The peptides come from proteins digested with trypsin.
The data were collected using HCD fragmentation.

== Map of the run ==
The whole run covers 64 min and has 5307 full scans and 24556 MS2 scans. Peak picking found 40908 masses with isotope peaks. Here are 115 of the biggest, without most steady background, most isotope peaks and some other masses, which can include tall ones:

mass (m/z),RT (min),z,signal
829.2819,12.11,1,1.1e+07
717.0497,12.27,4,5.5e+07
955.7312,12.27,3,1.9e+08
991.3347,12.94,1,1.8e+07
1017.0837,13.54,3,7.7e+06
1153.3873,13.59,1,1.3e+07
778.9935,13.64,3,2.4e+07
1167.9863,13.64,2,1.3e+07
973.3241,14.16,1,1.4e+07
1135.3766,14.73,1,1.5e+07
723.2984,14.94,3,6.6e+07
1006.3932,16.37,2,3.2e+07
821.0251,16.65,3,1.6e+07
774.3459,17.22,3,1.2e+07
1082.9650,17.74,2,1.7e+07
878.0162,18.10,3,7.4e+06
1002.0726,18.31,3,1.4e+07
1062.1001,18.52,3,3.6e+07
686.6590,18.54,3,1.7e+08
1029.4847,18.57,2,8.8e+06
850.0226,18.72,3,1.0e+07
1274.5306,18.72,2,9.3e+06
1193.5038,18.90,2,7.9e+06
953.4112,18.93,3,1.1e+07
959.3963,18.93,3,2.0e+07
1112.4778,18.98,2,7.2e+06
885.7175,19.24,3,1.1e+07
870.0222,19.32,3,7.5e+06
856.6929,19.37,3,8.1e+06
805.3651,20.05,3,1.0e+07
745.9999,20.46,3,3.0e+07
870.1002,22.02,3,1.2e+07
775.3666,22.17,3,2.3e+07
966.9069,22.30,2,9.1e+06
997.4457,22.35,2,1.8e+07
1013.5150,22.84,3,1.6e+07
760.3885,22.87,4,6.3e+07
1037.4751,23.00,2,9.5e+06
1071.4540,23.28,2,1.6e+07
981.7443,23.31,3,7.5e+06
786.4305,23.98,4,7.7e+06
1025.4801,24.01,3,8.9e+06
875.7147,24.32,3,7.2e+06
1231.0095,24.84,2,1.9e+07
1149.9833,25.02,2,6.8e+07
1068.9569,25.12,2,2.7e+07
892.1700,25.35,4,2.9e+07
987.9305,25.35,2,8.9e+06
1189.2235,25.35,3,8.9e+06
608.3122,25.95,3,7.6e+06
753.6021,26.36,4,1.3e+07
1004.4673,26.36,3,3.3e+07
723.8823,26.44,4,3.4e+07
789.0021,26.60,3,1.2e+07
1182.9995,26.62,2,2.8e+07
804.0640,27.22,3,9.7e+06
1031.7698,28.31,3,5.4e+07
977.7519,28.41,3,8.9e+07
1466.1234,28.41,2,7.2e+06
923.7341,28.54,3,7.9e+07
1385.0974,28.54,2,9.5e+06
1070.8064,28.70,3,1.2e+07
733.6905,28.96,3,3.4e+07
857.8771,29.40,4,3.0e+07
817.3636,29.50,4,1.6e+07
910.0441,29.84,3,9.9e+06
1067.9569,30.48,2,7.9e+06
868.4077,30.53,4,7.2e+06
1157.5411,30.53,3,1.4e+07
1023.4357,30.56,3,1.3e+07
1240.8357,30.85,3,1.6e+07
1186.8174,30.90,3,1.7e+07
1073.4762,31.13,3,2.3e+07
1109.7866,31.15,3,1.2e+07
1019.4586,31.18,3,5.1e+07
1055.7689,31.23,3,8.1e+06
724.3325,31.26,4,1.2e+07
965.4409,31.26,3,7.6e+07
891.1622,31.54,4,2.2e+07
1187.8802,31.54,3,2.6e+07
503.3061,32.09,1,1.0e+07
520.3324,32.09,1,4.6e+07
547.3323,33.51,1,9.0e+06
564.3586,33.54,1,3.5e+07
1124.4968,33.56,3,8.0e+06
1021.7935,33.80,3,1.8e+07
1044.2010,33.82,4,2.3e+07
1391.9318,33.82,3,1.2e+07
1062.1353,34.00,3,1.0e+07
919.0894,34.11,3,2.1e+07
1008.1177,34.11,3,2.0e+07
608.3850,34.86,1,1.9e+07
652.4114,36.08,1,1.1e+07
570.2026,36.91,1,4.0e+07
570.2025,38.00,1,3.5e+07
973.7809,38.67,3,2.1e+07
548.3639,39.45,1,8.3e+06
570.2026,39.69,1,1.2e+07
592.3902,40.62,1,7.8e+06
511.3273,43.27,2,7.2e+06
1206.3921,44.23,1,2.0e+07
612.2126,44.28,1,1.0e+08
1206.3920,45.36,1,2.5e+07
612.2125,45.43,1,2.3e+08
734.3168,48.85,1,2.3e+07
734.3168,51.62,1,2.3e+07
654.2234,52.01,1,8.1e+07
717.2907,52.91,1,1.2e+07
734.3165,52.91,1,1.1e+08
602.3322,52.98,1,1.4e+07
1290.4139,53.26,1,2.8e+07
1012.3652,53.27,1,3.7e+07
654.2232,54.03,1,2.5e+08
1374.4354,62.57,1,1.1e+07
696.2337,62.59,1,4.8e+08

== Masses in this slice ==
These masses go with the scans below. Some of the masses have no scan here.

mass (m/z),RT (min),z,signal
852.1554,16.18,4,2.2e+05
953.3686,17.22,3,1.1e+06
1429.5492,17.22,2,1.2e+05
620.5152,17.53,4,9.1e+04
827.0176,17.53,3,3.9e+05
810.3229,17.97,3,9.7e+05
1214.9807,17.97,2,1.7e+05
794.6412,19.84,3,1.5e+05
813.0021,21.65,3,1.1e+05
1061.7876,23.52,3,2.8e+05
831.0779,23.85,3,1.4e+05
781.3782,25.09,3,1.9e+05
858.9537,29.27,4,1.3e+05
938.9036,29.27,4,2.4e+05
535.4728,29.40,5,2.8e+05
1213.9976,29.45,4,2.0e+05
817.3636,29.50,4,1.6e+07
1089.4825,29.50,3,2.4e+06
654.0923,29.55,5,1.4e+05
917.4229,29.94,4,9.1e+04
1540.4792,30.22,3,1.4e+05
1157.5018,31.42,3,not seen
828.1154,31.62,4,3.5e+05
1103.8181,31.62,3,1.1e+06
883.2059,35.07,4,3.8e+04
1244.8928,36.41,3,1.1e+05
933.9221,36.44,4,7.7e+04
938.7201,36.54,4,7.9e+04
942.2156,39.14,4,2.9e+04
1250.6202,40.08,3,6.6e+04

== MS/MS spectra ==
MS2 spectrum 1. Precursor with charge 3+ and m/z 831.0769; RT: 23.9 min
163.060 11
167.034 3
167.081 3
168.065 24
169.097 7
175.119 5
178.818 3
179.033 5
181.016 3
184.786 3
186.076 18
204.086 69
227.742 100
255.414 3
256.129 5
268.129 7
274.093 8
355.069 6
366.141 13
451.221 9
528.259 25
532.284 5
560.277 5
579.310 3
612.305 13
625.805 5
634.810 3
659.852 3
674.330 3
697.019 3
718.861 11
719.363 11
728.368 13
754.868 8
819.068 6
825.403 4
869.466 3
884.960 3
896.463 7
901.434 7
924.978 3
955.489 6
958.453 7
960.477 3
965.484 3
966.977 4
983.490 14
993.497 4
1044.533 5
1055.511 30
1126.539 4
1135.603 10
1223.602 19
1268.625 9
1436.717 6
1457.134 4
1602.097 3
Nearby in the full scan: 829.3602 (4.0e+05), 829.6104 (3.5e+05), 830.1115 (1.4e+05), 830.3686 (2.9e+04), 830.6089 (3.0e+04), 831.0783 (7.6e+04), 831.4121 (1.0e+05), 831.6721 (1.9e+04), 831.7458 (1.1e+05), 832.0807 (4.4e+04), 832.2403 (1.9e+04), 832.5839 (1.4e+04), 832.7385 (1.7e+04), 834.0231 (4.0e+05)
Candidate: RSSGTAPAPASPSTPAPGPGGEAESVR
ID confidence: 90%
Annotated peaks:
1055.51,y11
528.26,y11^2
1223.60,y13
983.49,b11
728.37,b8
612.31,y13^2
718.86,b16^2
719.36,b16^2+i
451.22,y9^2
1268.63,b14
754.87,y16^2
901.43,y9
896.46,b10
958.45,y10
955.49,a11
1436.72,b16
256.13,int. PAS
560.28,b6
625.81,b14-H2O^2
532.28,a6
175.12,y1
825.40,p-NH3^3
1126.54,y12
965.48,b11-H2O
634.81,b14^2
674.33,b15-H2O^2

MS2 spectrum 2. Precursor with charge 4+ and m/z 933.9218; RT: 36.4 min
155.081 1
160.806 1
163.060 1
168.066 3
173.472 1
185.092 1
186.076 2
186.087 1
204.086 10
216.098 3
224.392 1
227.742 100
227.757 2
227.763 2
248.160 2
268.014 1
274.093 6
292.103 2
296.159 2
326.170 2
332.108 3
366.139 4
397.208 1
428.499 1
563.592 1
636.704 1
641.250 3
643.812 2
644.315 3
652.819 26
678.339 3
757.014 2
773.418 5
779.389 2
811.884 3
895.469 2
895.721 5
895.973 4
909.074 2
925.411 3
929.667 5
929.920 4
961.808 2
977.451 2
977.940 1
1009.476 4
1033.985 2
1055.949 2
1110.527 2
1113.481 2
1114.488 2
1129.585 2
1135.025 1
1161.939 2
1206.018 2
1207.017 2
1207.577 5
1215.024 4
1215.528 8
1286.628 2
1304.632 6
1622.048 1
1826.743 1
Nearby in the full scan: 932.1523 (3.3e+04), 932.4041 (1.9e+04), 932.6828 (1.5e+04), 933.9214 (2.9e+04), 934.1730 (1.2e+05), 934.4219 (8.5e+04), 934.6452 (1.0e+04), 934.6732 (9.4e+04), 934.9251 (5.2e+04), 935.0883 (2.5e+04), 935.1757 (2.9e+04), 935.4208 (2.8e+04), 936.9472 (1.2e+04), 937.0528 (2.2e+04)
Candidate: NTEKPGQDQDPIDALSEDLDSC[+57.0215]PPTTETSQNTTK
ID confidence: 90%
Annotated peaks:
652.82,y12^2
1215.53,b22^2+i
1304.63,y12
1207.58,y11
929.67,p-NH3^4
1009.48,y9
929.92,p-NH3^4+i
1215.02,b22^2
641.25,int. PGQDQD
678.34,y6
216.10,b2
811.88,b15^2
332.11,int. SED
644.32,y12-NH3^2
1114.49,b10+i
1110.53,y10
779.39,y7
1113.48,b10
1033.99,b19^2
1286.63,y12-H2O
643.81,y12-H2O^2
1055.95,y19^2
977.45,b18^2
248.16,y2
326.17,int. DPI
296.16,y5^2
1206.02,b22-H2O^2
1135.03,b21^2
397.21,int. PIDA

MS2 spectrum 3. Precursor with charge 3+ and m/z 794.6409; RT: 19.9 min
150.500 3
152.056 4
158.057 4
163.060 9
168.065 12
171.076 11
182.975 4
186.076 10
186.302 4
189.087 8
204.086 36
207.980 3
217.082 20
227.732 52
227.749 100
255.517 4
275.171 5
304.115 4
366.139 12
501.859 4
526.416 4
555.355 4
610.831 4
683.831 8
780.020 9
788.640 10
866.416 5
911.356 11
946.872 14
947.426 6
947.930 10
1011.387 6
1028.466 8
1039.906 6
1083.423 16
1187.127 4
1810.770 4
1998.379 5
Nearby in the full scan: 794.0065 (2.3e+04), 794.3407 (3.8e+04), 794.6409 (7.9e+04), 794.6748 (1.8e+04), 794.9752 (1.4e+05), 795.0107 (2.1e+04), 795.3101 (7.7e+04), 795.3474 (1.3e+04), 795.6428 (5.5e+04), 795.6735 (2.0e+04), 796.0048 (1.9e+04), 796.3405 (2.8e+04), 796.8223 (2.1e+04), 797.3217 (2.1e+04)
Candidate: TDSGEASNC[+57.0215]EGHDLDTEC[+57.0215]EQK
ID confidence: 90%
Annotated peaks:
217.08,b2
1083.42,y19^2
946.87,y16^2
911.36,y15^2
788.64,p-H2O^3
189.09,a2
1039.91,y18^2
1011.39,y17^2
275.17,y2
304.12,b3

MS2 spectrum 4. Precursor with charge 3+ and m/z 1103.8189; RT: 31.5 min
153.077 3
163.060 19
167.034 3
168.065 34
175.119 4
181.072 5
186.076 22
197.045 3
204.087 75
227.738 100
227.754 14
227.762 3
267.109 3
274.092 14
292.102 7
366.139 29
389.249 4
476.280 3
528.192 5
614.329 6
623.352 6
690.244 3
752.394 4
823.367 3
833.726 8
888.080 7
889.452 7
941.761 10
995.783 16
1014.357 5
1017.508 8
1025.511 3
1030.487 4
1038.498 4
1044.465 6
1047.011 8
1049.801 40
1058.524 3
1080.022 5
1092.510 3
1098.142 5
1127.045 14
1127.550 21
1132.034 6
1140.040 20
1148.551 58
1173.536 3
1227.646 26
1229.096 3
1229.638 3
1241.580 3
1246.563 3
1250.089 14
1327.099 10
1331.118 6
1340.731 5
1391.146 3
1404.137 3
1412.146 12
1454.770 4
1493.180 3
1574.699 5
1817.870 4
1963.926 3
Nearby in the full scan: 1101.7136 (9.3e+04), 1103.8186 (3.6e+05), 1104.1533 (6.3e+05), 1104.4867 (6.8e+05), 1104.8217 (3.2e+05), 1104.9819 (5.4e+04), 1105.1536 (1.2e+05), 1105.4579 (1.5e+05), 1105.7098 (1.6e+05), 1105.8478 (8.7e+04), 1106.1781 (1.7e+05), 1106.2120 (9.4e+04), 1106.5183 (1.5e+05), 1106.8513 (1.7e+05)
Candidate: HENNTNLPIQHEFSLTR plus an N-glycan near 1257 Da; its composition is open, taking the precursor as the M+2 isotope peak
ID confidence: 90%
Annotated peaks:
204.09,HexNAc oxonium
168.07,HexNAc-2H2O oxonium
366.14,HexHexNAc oxonium
1227.65,y10
186.08,HexNAc-H2O oxonium
1127.55,Y1^2+i
1127.05,Y1^2
1017.51,y8
889.45,y7
623.35,y5
614.33,y10^2
528.19,Hex2HexNAc oxonium
1340.73,y11
175.12,y1
752.39,y6
1454.77,y12
389.25,y3
1025.51,Y0^2
476.28,y4
267.11,b2
823.37,b7

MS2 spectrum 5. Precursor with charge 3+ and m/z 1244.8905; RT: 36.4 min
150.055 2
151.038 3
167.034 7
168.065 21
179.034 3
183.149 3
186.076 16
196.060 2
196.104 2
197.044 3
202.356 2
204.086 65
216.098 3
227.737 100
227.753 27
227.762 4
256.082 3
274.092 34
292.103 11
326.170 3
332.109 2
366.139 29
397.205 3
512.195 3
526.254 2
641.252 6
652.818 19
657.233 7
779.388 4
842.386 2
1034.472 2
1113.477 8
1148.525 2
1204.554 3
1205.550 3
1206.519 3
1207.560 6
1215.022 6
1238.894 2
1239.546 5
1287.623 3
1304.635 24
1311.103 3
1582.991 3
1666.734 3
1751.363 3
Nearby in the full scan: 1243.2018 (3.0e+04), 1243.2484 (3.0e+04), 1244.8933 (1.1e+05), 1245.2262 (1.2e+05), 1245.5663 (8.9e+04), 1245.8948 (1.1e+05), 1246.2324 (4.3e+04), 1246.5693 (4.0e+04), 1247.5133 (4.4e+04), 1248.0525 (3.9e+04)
The same neutral mass as scan 2, in a different charge state and at about the same time. Shared peaks include scan 2's b2, b10, b22^2, y7, y12 and y12^2.
Candidate: NTEKPGQDQDPIDALSEDLDSC[+57.0215]PPTTETSQNTTK
ID confidence: 60%
Annotated peaks:
1304.64,y12
652.82,y12^2
1113.48,b10
1215.02,b22^2
779.39,y7
1666.73,y15
1206.52,b22-NH3^2
216.10,b2
1238.89,p-H2O^3

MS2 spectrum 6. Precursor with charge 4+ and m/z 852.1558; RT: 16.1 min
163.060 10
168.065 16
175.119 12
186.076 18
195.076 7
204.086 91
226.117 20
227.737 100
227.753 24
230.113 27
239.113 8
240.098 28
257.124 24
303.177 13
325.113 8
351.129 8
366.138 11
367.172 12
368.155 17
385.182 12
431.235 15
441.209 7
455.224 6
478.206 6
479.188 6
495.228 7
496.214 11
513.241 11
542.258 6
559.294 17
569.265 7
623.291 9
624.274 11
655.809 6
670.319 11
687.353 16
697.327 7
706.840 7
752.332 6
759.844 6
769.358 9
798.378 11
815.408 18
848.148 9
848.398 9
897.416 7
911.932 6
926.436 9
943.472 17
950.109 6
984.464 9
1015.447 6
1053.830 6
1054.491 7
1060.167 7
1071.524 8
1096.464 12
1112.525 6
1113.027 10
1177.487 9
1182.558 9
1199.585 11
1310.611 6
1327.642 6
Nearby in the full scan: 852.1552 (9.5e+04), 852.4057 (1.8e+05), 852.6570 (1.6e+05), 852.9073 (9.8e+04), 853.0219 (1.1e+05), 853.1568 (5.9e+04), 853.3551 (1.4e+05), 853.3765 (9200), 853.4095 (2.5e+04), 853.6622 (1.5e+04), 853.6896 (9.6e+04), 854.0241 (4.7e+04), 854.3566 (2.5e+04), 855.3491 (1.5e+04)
Candidate: KTQPQSQQQQQQQQQQQQQQQQQQQQR
ID confidence: 90%
Annotated peaks:
815.41,y6
559.29,y4
943.47,y7
687.35,y5
431.24,y3
303.18,y2
175.12,y1
385.18,int. QQQ
1199.59,y9
513.24,int. QQQQ
798.38,y6-NH3
670.32,y5-NH3
1113.03,y17^2+i
984.46,y15^2
926.44,y7-NH3
1182.56,y9-NH3
1071.52,y8
1054.49,y8-NH3
569.27,int. PQSQQ
697.33,int. PQSQQQ
441.21,int. QPQS
655.81,y10-NH3^2
1112.53,y17^2
1327.64,y10
911.93,b15^2
455.22,b8-NH3^2
1310.61,y10-NH3

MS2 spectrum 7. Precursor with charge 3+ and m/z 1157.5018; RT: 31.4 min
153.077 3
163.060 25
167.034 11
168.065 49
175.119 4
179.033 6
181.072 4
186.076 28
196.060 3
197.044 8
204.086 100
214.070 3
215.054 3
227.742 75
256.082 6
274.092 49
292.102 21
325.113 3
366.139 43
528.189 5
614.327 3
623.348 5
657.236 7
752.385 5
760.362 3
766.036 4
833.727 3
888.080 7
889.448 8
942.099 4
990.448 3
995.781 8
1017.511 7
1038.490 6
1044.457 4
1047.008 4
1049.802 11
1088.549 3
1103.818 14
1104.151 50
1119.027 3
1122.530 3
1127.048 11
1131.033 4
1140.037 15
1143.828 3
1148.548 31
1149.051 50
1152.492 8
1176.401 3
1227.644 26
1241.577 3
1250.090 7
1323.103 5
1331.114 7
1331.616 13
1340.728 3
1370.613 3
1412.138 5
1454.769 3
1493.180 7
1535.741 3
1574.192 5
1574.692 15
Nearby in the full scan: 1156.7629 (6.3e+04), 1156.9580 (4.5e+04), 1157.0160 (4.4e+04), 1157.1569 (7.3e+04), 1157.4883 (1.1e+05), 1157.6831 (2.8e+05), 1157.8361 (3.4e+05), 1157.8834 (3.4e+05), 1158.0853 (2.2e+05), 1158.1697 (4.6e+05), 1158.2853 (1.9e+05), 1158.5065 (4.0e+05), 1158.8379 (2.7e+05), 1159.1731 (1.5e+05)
Candidate: no confident match

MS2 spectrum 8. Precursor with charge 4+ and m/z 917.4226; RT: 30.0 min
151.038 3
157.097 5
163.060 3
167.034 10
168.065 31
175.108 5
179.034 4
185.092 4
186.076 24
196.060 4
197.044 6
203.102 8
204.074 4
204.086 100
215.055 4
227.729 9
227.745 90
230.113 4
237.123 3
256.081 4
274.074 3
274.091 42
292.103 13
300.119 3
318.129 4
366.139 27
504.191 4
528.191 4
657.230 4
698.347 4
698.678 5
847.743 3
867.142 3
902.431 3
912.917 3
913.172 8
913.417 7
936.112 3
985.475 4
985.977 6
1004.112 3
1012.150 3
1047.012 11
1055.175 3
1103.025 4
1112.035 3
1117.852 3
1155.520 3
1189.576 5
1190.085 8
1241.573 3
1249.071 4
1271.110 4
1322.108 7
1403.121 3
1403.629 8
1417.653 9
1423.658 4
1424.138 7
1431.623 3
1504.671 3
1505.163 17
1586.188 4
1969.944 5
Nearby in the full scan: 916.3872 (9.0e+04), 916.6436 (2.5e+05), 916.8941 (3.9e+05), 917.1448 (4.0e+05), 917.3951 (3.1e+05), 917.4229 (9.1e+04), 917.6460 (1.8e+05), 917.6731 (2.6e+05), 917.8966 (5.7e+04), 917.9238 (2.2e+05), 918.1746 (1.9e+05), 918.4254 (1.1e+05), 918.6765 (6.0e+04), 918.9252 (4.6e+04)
Candidate: TTDADETQTYYGVEPSLQHLPAKENQEESGNSK
ID confidence: 90%
Annotated peaks:
1047.01,y19^2
1417.65,y13
1190.09,y22^2+i
203.10,b2
913.17,p-NH3^4
913.42,p-NH3^4+i
1189.58,y22^2
698.68,y19^3+i
175.11,a2
318.13,b3
1103.03,y20-NH3^2
185.09,b2-H2O
504.19,b5
1271.11,y23^2
698.35,y19^3
300.12,b3-H2O
1012.15,y27^3
1155.52,y31^3
847.74,y23^3
912.92,p-H2O^4

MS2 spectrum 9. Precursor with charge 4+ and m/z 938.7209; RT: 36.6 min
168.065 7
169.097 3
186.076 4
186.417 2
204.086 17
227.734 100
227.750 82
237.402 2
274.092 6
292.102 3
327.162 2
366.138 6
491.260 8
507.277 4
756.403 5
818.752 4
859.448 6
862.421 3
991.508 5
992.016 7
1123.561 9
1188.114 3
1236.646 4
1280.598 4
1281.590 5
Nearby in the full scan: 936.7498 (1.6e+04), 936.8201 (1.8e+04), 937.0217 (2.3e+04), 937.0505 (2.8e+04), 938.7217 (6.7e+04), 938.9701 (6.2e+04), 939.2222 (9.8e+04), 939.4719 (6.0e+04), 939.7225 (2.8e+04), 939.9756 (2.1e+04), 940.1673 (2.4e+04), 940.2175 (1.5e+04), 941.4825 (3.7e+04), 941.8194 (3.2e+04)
Candidate: SLSC[+57.0215]ANLSTFAQPPPAQPPAPPASQLSGSQTGVSSSVK
ID confidence: 60%
Annotated peaks:
1123.56,y12
992.02,y21^2+i
991.51,y21^2
1281.59,b12+i
1236.65,y13
1280.60,b12
507.28,y5
1188.11,y25^2

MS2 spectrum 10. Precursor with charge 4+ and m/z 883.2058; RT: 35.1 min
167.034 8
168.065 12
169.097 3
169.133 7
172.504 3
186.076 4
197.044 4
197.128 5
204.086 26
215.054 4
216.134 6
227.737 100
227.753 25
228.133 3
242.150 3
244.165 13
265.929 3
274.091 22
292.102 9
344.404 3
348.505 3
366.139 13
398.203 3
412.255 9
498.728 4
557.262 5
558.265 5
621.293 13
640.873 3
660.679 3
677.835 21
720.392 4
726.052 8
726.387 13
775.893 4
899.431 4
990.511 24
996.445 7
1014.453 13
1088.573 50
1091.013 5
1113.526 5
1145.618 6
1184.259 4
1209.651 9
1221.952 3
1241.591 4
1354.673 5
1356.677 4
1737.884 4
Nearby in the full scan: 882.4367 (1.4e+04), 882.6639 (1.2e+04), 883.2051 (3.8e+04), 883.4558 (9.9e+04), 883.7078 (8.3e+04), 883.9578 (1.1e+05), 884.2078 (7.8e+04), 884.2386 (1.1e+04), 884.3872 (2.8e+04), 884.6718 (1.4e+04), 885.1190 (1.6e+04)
Candidate: EASKPSPAMDVQLPVPSQEVPARPSVMTSTPAPK
ID confidence: 90%
Annotated peaks:
1088.57,y21^2
990.51,y19^2
677.84,b13^2
244.17,y2
621.29,b12^2
1014.45,b10
726.39,y21^3+i
412.26,y4
726.05,y21^3
996.45,b10-H2O
1354.67,b13
1113.53,b11
557.26,b11^2
1241.59,b12
899.43,b9
775.89,b15^2
720.39,y14^2
498.73,b10-H2O^2
398.20,b4-H2O
660.68,y19^3

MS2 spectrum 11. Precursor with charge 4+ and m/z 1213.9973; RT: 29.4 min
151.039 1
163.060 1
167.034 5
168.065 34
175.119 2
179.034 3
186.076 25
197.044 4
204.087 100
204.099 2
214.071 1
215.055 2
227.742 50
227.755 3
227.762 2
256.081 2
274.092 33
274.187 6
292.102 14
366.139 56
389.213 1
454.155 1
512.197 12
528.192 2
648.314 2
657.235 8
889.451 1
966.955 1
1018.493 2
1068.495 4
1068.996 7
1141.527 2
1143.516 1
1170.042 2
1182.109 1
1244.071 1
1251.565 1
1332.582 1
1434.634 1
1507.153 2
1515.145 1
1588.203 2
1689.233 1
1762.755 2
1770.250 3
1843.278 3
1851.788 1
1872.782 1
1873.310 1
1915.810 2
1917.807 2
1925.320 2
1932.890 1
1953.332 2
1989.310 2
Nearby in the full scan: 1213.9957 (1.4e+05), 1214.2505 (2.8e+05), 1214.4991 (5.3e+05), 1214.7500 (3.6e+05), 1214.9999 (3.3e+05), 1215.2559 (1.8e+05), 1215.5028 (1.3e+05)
Candidate: SPQSN[+2919.0419]GTSGVEQIC[+57.0215]VDVR via the M+1 peak
ID confidence: 90%
Annotated peaks:
204.09,HexNAc oxonium
366.14,HexHexNAc oxonium
168.07,HexNAc-2H2O oxonium
274.09,NeuAc-H2O oxonium
186.08,HexNAc-H2O oxonium
292.10,NeuAc oxonium
512.20,HexHexNAcFuc oxonium
657.24,HexHexNAcNeuAc oxonium
1069.00,Y1^2+i
274.19,y2
1068.50,Y1^2
528.19,Hex2HexNAc oxonium
1141.53,Y1+Fuc^2
1170.04,Y2^2
175.12,y1
648.31,y5
1018.49,y8
1932.89,Y0
889.45,y7
966.96,Y0^2
389.21,y3

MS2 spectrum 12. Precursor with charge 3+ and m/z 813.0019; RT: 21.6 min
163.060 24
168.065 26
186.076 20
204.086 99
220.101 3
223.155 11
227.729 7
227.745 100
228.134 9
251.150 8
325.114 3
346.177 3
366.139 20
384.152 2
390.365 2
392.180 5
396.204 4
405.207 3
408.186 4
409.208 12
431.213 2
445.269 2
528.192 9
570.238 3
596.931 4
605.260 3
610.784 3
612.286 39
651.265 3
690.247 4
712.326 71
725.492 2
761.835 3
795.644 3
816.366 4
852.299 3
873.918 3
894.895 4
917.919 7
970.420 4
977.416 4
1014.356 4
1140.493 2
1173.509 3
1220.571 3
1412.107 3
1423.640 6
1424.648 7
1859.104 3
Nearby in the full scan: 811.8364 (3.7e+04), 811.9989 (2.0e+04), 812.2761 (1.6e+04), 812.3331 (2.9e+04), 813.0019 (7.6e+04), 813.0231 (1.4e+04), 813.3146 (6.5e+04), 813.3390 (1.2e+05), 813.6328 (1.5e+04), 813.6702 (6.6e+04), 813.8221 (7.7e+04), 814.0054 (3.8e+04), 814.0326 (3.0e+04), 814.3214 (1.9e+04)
Candidate: HIYWTDSGN[+1216.4229]K
ID confidence: 90%
Annotated peaks:
204.09,HexNAc oxonium
712.33,Y1^2
168.07,HexNAc-2H2O oxonium
186.08,HexNAc-H2O oxonium
366.14,HexHexNAc oxonium
223.16,a2
528.19,Hex2HexNAc oxonium
251.15,b2
1424.65,Y1+i
1423.64,Y1
894.90,Y3^2
816.37,b6
970.42,y8
396.20,b3-H2O
596.93,Y3^3
610.78,Y0^2
405.21,y4
1220.57,Y0

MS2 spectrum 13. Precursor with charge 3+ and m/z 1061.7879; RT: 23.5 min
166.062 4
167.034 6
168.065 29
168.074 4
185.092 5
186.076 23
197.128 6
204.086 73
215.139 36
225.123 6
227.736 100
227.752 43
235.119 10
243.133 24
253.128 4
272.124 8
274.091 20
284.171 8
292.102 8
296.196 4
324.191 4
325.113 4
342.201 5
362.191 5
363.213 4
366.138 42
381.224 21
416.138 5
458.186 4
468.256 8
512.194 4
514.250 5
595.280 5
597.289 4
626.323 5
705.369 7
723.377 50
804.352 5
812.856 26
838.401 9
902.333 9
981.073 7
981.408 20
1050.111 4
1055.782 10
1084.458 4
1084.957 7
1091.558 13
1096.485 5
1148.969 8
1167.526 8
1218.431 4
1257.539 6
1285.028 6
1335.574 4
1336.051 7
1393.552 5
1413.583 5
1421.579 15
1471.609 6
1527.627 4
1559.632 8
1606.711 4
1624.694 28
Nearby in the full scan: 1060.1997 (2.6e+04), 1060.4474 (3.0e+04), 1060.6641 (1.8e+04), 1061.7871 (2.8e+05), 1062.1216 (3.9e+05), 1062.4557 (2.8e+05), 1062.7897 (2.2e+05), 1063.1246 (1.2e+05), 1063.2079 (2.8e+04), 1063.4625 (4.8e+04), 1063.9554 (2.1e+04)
Candidate: ELVGDTGSQEGDNEQPSGSEAEEDPSASPHK
ID confidence: 99%
Annotated peaks:
723.38,y7
215.14,a2
1624.69,y16
812.86,y16^2
243.13,b2
381.22,y3
981.41,y29^3+i
1421.58,y28^2
1055.78,p-H2O^3
235.12,int. PH
838.40,y8
1559.63,b15
1167.53,y11
284.17,y2
272.12,int. VGD
1148.97,y22^2
468.26,y4
981.07,y29^3
1084.96,y21^2+i
705.37,y7-H2O
225.12,b2-H2O
1285.03,y25^2
1096.49,y10
362.19,y7^2
185.09,int. PS
342.20,b3
514.25,b5
1413.58,b14-H2O
626.32,y6
416.14,int. EGDN
597.29,b6-H2O
324.19,b3-H2O
1084.46,y21^2
458.19,int. PSGSE
363.21,y3-H2O

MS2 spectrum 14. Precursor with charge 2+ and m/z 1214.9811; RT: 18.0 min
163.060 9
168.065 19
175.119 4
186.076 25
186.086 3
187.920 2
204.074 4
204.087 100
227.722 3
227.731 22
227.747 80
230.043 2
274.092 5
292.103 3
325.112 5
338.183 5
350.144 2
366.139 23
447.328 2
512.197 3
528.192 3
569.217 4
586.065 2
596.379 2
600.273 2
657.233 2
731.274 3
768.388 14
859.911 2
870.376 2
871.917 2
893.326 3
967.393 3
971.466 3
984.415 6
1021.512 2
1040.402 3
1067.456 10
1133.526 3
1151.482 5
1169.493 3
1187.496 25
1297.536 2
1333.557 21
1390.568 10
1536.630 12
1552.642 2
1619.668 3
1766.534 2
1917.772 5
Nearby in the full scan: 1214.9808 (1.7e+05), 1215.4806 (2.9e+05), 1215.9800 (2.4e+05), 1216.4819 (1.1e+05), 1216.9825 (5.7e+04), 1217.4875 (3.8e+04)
Candidate: NASNMEYR, glycosylated (about 1445 Da of glycan, composition uncertain)
ID confidence: 90%
Annotated peaks:
204.09,HexNAc oxonium
1187.50,Y1
186.08,HexNAc-H2O oxonium
366.14,HexHexNAc oxonium
1333.56,Y1+Fuc
168.07,HexNAc-2H2O oxonium
1536.63,Y2+Fuc
1390.57,Y2
984.42,Y0
338.18,y2
175.12,y1
528.19,Hex2HexNAc oxonium
186.09,b2
512.20,HexHexNAcFuc oxonium
1552.64,Y3
870.38,y7

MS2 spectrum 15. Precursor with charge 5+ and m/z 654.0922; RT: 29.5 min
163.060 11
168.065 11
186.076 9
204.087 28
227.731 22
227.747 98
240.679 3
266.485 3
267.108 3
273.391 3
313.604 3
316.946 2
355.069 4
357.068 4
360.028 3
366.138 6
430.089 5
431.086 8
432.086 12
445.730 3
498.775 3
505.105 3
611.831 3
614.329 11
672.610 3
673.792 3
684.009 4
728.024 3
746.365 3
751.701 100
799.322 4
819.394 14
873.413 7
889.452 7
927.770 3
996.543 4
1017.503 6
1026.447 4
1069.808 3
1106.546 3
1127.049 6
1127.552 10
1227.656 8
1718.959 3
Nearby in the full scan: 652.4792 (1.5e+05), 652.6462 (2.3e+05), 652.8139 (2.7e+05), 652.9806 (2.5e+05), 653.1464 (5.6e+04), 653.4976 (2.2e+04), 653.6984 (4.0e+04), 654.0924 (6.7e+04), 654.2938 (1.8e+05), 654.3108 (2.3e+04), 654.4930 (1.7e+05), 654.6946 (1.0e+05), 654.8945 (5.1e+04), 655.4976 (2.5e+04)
Candidate: HEN[+1216.4229]NTNLPIQHEFSLTR
ID confidence: 90%
Annotated peaks:
751.70,Y1^3
204.09,HexNAc oxonium
819.39,Y2^3
168.07,HexNAc-2H2O oxonium
614.33,y10^2
1127.55,Y1^2+i
186.08,HexNAc-H2O oxonium
1227.66,y10
873.41,Y3^3
889.45,y7
1127.05,Y1^2
1017.50,y8
366.14,HexHexNAc oxonium
684.01,Y0^3
267.11,b2

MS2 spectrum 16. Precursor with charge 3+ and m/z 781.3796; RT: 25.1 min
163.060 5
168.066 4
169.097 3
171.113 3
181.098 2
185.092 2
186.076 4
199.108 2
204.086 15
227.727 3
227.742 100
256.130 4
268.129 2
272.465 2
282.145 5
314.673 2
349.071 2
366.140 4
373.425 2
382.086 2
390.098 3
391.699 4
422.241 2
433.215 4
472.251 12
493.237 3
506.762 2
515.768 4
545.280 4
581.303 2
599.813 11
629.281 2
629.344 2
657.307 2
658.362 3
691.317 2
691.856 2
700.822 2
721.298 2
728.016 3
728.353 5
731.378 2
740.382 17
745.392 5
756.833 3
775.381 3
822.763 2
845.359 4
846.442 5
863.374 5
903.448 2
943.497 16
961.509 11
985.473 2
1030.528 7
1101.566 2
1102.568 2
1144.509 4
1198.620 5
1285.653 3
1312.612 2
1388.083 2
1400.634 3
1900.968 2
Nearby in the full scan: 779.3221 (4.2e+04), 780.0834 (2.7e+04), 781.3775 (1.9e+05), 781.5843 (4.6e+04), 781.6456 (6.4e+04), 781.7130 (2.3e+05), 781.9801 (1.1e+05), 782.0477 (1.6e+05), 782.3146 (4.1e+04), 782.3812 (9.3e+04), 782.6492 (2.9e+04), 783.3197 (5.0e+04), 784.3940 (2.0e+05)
Candidate: AAPTSSSSSSPPSPASPTSLNQGAR
ID confidence: 90%
Annotated peaks:
740.38,y15^2
943.50,y9
472.25,y9^2
599.81,y12^2
1030.53,y10
846.44,y8
863.37,b10
1198.62,y12
745.39,y7
282.15,int. SPP
256.13,int. SPA
1144.51,b13
545.28,y5
515.77,y10^2
845.36,b10-H2O
658.36,y6
1285.65,y13
775.38,p-H2O^3
1102.57,y11+i
731.38,y15-H2O^2
691.86,y14^2
1312.61,b15
506.76,y10-H2O^2
1101.57,y11

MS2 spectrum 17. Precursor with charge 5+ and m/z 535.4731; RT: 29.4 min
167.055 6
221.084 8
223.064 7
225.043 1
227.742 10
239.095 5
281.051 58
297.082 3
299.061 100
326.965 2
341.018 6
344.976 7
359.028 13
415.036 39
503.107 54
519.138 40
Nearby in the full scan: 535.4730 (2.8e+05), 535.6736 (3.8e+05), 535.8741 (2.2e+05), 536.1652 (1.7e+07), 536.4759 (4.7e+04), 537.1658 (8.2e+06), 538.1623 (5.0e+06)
Candidate: APAPAAPAAEPQAEAPVASSEQSVAVKE
ID confidence: 60%
Annotated peaks: nothing assigned

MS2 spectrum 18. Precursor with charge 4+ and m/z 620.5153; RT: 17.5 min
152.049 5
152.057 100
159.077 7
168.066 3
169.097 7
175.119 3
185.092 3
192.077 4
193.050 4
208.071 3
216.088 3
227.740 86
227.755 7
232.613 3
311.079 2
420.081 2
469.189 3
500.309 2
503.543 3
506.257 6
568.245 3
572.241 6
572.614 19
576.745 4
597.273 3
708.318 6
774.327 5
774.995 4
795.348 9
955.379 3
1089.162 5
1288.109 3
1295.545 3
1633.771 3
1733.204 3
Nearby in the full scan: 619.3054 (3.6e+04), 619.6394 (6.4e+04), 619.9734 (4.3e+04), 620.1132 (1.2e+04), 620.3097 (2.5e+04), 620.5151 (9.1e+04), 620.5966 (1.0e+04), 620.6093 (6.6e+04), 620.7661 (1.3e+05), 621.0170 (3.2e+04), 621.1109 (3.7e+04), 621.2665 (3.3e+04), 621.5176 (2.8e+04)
Candidate: SAPASGAAAADQHSQSSC[+57.0215]SSDTTER
ID confidence: 90%
Annotated peaks:
795.35,y7
159.08,b2
506.26,y4
708.32,y6
774.33,y23^3
175.12,y1
469.19,y8-H2O^2
955.38,y8

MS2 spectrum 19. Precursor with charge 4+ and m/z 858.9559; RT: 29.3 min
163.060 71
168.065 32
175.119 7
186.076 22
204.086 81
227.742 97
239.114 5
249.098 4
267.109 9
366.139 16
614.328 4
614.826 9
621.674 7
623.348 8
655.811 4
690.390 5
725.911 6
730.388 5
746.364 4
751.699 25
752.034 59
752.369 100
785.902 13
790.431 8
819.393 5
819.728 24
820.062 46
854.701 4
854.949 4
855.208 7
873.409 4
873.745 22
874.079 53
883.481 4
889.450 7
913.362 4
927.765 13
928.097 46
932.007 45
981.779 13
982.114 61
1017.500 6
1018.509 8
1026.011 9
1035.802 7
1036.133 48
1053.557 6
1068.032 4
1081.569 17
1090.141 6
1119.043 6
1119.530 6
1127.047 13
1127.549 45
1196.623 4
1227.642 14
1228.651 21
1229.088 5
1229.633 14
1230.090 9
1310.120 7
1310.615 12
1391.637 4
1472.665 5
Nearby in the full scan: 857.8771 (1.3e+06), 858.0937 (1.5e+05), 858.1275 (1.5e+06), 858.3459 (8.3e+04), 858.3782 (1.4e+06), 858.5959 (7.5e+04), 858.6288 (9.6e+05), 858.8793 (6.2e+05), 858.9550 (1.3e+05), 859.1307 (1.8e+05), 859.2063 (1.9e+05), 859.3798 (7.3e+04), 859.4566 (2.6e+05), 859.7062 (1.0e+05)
Candidate: KM[+15.9949]LAAQAQLATQGGGQPSVEAPAAPRPTATQLTR
ID confidence: 60%
Annotated peaks:
932.01,y18^2
1081.57,y22^2
785.90,b16^2
1018.51,b21-H2O^2
175.12,y1
621.67,y18^3
855.21,p-NH3^4+2i
725.91,y14^2
690.39,y13^2
730.39,b7
854.70,p-NH3^4
883.48,y17^2
854.95,p-NH3^4+i

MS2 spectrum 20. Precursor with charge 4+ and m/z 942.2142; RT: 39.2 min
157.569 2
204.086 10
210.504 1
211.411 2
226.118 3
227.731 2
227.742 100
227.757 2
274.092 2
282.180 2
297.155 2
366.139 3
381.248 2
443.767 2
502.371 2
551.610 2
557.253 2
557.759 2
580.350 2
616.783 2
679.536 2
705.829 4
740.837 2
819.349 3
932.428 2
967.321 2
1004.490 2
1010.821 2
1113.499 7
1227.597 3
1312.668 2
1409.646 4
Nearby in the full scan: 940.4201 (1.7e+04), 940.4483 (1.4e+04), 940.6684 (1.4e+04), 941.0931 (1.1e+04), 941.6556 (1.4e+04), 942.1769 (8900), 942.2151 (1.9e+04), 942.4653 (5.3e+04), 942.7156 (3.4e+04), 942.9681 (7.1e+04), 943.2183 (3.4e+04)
Candidate: ENSGSSSIGIPIAVPTPSPPTAGPAAPGAAPGSQYGTM[+15.9949]TR
ID confidence: 60%
Annotated peaks:
1113.50,y10
1409.65,y14
1227.60,y26^2
819.35,b9
1312.67,b14
557.76,y10^2+i
932.43,b10
557.25,y10^2
740.84,y15^2

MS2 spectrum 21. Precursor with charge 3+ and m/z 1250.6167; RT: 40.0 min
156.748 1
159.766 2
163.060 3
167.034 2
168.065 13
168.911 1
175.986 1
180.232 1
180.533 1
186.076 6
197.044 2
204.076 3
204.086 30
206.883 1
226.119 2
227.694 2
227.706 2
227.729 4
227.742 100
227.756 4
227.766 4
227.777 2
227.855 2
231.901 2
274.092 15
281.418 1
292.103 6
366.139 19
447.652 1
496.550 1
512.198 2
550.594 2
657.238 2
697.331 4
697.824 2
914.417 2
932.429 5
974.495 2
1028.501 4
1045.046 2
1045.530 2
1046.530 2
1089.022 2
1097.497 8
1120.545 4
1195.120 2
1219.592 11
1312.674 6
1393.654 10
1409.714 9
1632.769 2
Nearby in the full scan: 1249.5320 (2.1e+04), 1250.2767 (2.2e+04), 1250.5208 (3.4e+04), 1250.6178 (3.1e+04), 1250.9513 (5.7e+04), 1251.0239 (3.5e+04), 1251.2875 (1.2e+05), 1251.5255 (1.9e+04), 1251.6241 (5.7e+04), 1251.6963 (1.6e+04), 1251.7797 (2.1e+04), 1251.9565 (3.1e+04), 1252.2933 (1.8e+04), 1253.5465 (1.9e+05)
Candidate: ENSGSSSIGIPIAVPTPSPPTAGPAAPGAAPGSQYGTMTR
ID confidence: 60%
Annotated peaks:
1219.59,y26^2
1393.65,y14
1409.71,b15
1097.50,y10
1312.67,b14
932.43,b10
697.33,y14^2
1028.50,y22^2
1120.55,y24^2
914.42,b10-H2O
1632.77,y17
226.12,int. AGP

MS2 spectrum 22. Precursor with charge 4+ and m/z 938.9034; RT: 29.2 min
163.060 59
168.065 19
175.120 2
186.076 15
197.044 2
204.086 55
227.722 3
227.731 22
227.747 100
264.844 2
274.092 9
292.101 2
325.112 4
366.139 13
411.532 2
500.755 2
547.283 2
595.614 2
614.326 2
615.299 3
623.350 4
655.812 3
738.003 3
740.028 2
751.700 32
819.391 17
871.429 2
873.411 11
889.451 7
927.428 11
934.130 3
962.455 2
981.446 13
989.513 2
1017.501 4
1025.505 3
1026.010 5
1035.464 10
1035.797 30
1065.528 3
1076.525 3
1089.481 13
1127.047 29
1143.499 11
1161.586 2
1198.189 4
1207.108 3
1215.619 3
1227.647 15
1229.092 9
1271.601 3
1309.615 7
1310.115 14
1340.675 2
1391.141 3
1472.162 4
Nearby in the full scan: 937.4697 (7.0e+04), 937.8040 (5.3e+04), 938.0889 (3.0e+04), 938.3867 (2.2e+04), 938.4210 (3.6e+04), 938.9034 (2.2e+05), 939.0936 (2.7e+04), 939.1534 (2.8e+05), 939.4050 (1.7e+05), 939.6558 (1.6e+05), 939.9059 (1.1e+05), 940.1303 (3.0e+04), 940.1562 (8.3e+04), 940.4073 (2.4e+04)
Candidate: HENNTNLPIQHEFSLTR carrying about 1703 Da of N-glycan of unsettled composition
ID confidence: 90%
Annotated peaks:
204.09,HexNAc oxonium
751.70,Y1^3
1127.05,Y1^2
168.07,HexNAc-2H2O oxonium
819.39,Y2^3
1227.65,y10
186.08,HexNAc-H2O oxonium
1310.12,Y3^2+i
981.45,Y5^3
366.14,HexHexNAc oxonium
873.41,Y3^3
927.43,Y4^3
1309.62,Y3^2
889.45,y7
1026.01,Y0^2+i
1017.50,y8
623.35,y5
1025.51,Y0^2
614.33,y10^2
175.12,y1

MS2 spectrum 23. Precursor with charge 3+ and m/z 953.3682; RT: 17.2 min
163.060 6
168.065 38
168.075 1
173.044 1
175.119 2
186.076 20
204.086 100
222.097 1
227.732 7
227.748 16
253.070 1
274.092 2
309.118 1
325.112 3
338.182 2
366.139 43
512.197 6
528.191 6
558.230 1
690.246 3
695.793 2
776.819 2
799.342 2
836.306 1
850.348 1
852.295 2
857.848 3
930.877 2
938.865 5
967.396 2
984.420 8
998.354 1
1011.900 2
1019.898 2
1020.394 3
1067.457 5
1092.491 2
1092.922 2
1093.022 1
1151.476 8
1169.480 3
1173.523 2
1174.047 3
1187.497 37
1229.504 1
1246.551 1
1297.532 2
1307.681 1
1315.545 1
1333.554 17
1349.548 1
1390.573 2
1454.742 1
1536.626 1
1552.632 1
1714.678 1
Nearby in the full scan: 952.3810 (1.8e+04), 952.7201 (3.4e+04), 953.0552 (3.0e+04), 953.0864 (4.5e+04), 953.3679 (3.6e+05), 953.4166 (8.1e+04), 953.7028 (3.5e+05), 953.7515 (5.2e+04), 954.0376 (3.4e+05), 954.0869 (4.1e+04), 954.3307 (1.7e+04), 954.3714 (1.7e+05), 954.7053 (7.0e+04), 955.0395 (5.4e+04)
Candidate: NASNMEYR plus an N-glycan near 1874 Da; its composition is open
ID confidence: 90%
Annotated peaks:
204.09,HexNAc oxonium
366.14,HexHexNAc oxonium
168.07,HexNAc-2H2O oxonium
1187.50,Y1
186.08,HexNAc-H2O oxonium
1333.55,Y1+Fuc
984.42,Y0
528.19,Hex2HexNAc oxonium
512.20,HexHexNAcFuc oxonium
938.87,Y5^2
857.85,Y4^2
175.12,y1
1390.57,Y2
338.18,y2
695.79,Y2^2
799.34,y6
776.82,Y3^2
1536.63,Y2+Fuc
168.08,b2-H2O
1552.63,Y3
1714.68,Y4

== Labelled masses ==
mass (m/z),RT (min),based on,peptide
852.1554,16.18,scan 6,KTQPQSQQQQQQQQQQQQQQQQQQQQR
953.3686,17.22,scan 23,"NASNMEYR, glycosylated (about 1874 Da of glycan, composition uncertain)"
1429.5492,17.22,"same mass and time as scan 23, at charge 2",NASNMEYR carrying about 1874 Da of N-glycan of unsettled composition
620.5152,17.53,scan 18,SAPASGAAAADQHSQSSC[+57.0215]SSDTTER
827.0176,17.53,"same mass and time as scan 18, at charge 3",SAPASGAAAADQHSQSSC[+57.0215]SSDTTER
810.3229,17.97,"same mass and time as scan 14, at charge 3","NASNMEYR, glycosylated (about 1445 Da of glycan, composition uncertain)"
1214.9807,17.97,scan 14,NASNMEYR plus an N-glycan near 1445 Da; its composition is open
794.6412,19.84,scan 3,TDSGEASNC[+57.0215]EGHDLDTEC[+57.0215]EQK
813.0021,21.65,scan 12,HIYWTDSGN[+1216.4229]K
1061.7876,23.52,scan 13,ELVGDTGSQEGDNEQPSGSEAEEDPSASPHK
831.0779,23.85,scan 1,RSSGTAPAPASPSTPAPGPGGEAESVR
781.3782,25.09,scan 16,AAPTSSSSSSPPSPASPTSLNQGAR
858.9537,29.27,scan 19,KM[+15.9949]LAAQAQLATQGGGQPSVEAPAAPRPTATQLTR (uncertain)
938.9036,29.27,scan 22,HENNTNLPIQHEFSLTR plus an N-glycan near 1703 Da; its composition is open
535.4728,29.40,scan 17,APAPAAPAAEPQAEAPVASSEQSVAVKE (uncertain)
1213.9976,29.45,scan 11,SPQSN[+2919.0419]GTSGVEQIC[+57.0215]VDVR via the M+1 peak
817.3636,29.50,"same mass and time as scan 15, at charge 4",HEN[+1216.4229]NTNLPIQHEFSLTR
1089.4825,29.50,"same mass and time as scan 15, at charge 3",HEN[+1216.4229]NTNLPIQHEFSLTR
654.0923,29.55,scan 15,HEN[+1216.4229]NTNLPIQHEFSLTR
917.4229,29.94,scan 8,TTDADETQTYYGVEPSLQHLPAKENQEESGNSK
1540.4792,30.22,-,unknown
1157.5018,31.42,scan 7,unknown
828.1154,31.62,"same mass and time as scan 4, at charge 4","HENNTNLPIQHEFSLTR plus an N-glycan near 1257 Da; its composition is open, taking the precursor as the M+2 isotope peak"
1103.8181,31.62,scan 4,"HENNTNLPIQHEFSLTR plus an N-glycan near 1257 Da; its composition is open, taking the precursor as the M+2 isotope peak"
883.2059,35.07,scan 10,EASKPSPAMDVQLPVPSQEVPARPSVMTSTPAPK
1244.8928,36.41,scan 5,NTEKPGQDQDPIDALSEDLDSC[+57.0215]PPTTETSQNTTK (uncertain)
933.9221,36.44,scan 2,NTEKPGQDQDPIDALSEDLDSC[+57.0215]PPTTETSQNTTK
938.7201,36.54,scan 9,SLSC[+57.0215]ANLSTFAQPPPAQPPAPPASQLSGSQTGVSSSVK (uncertain)
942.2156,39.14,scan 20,ENSGSSSIGIPIAVPTPSPPTAGPAAPGAAPGSQYGTM[+15.9949]TR (uncertain)
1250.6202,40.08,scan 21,ENSGSSSIGIPIAVPTPSPPTAGPAAPGAAPGSQYGTMTR (uncertain)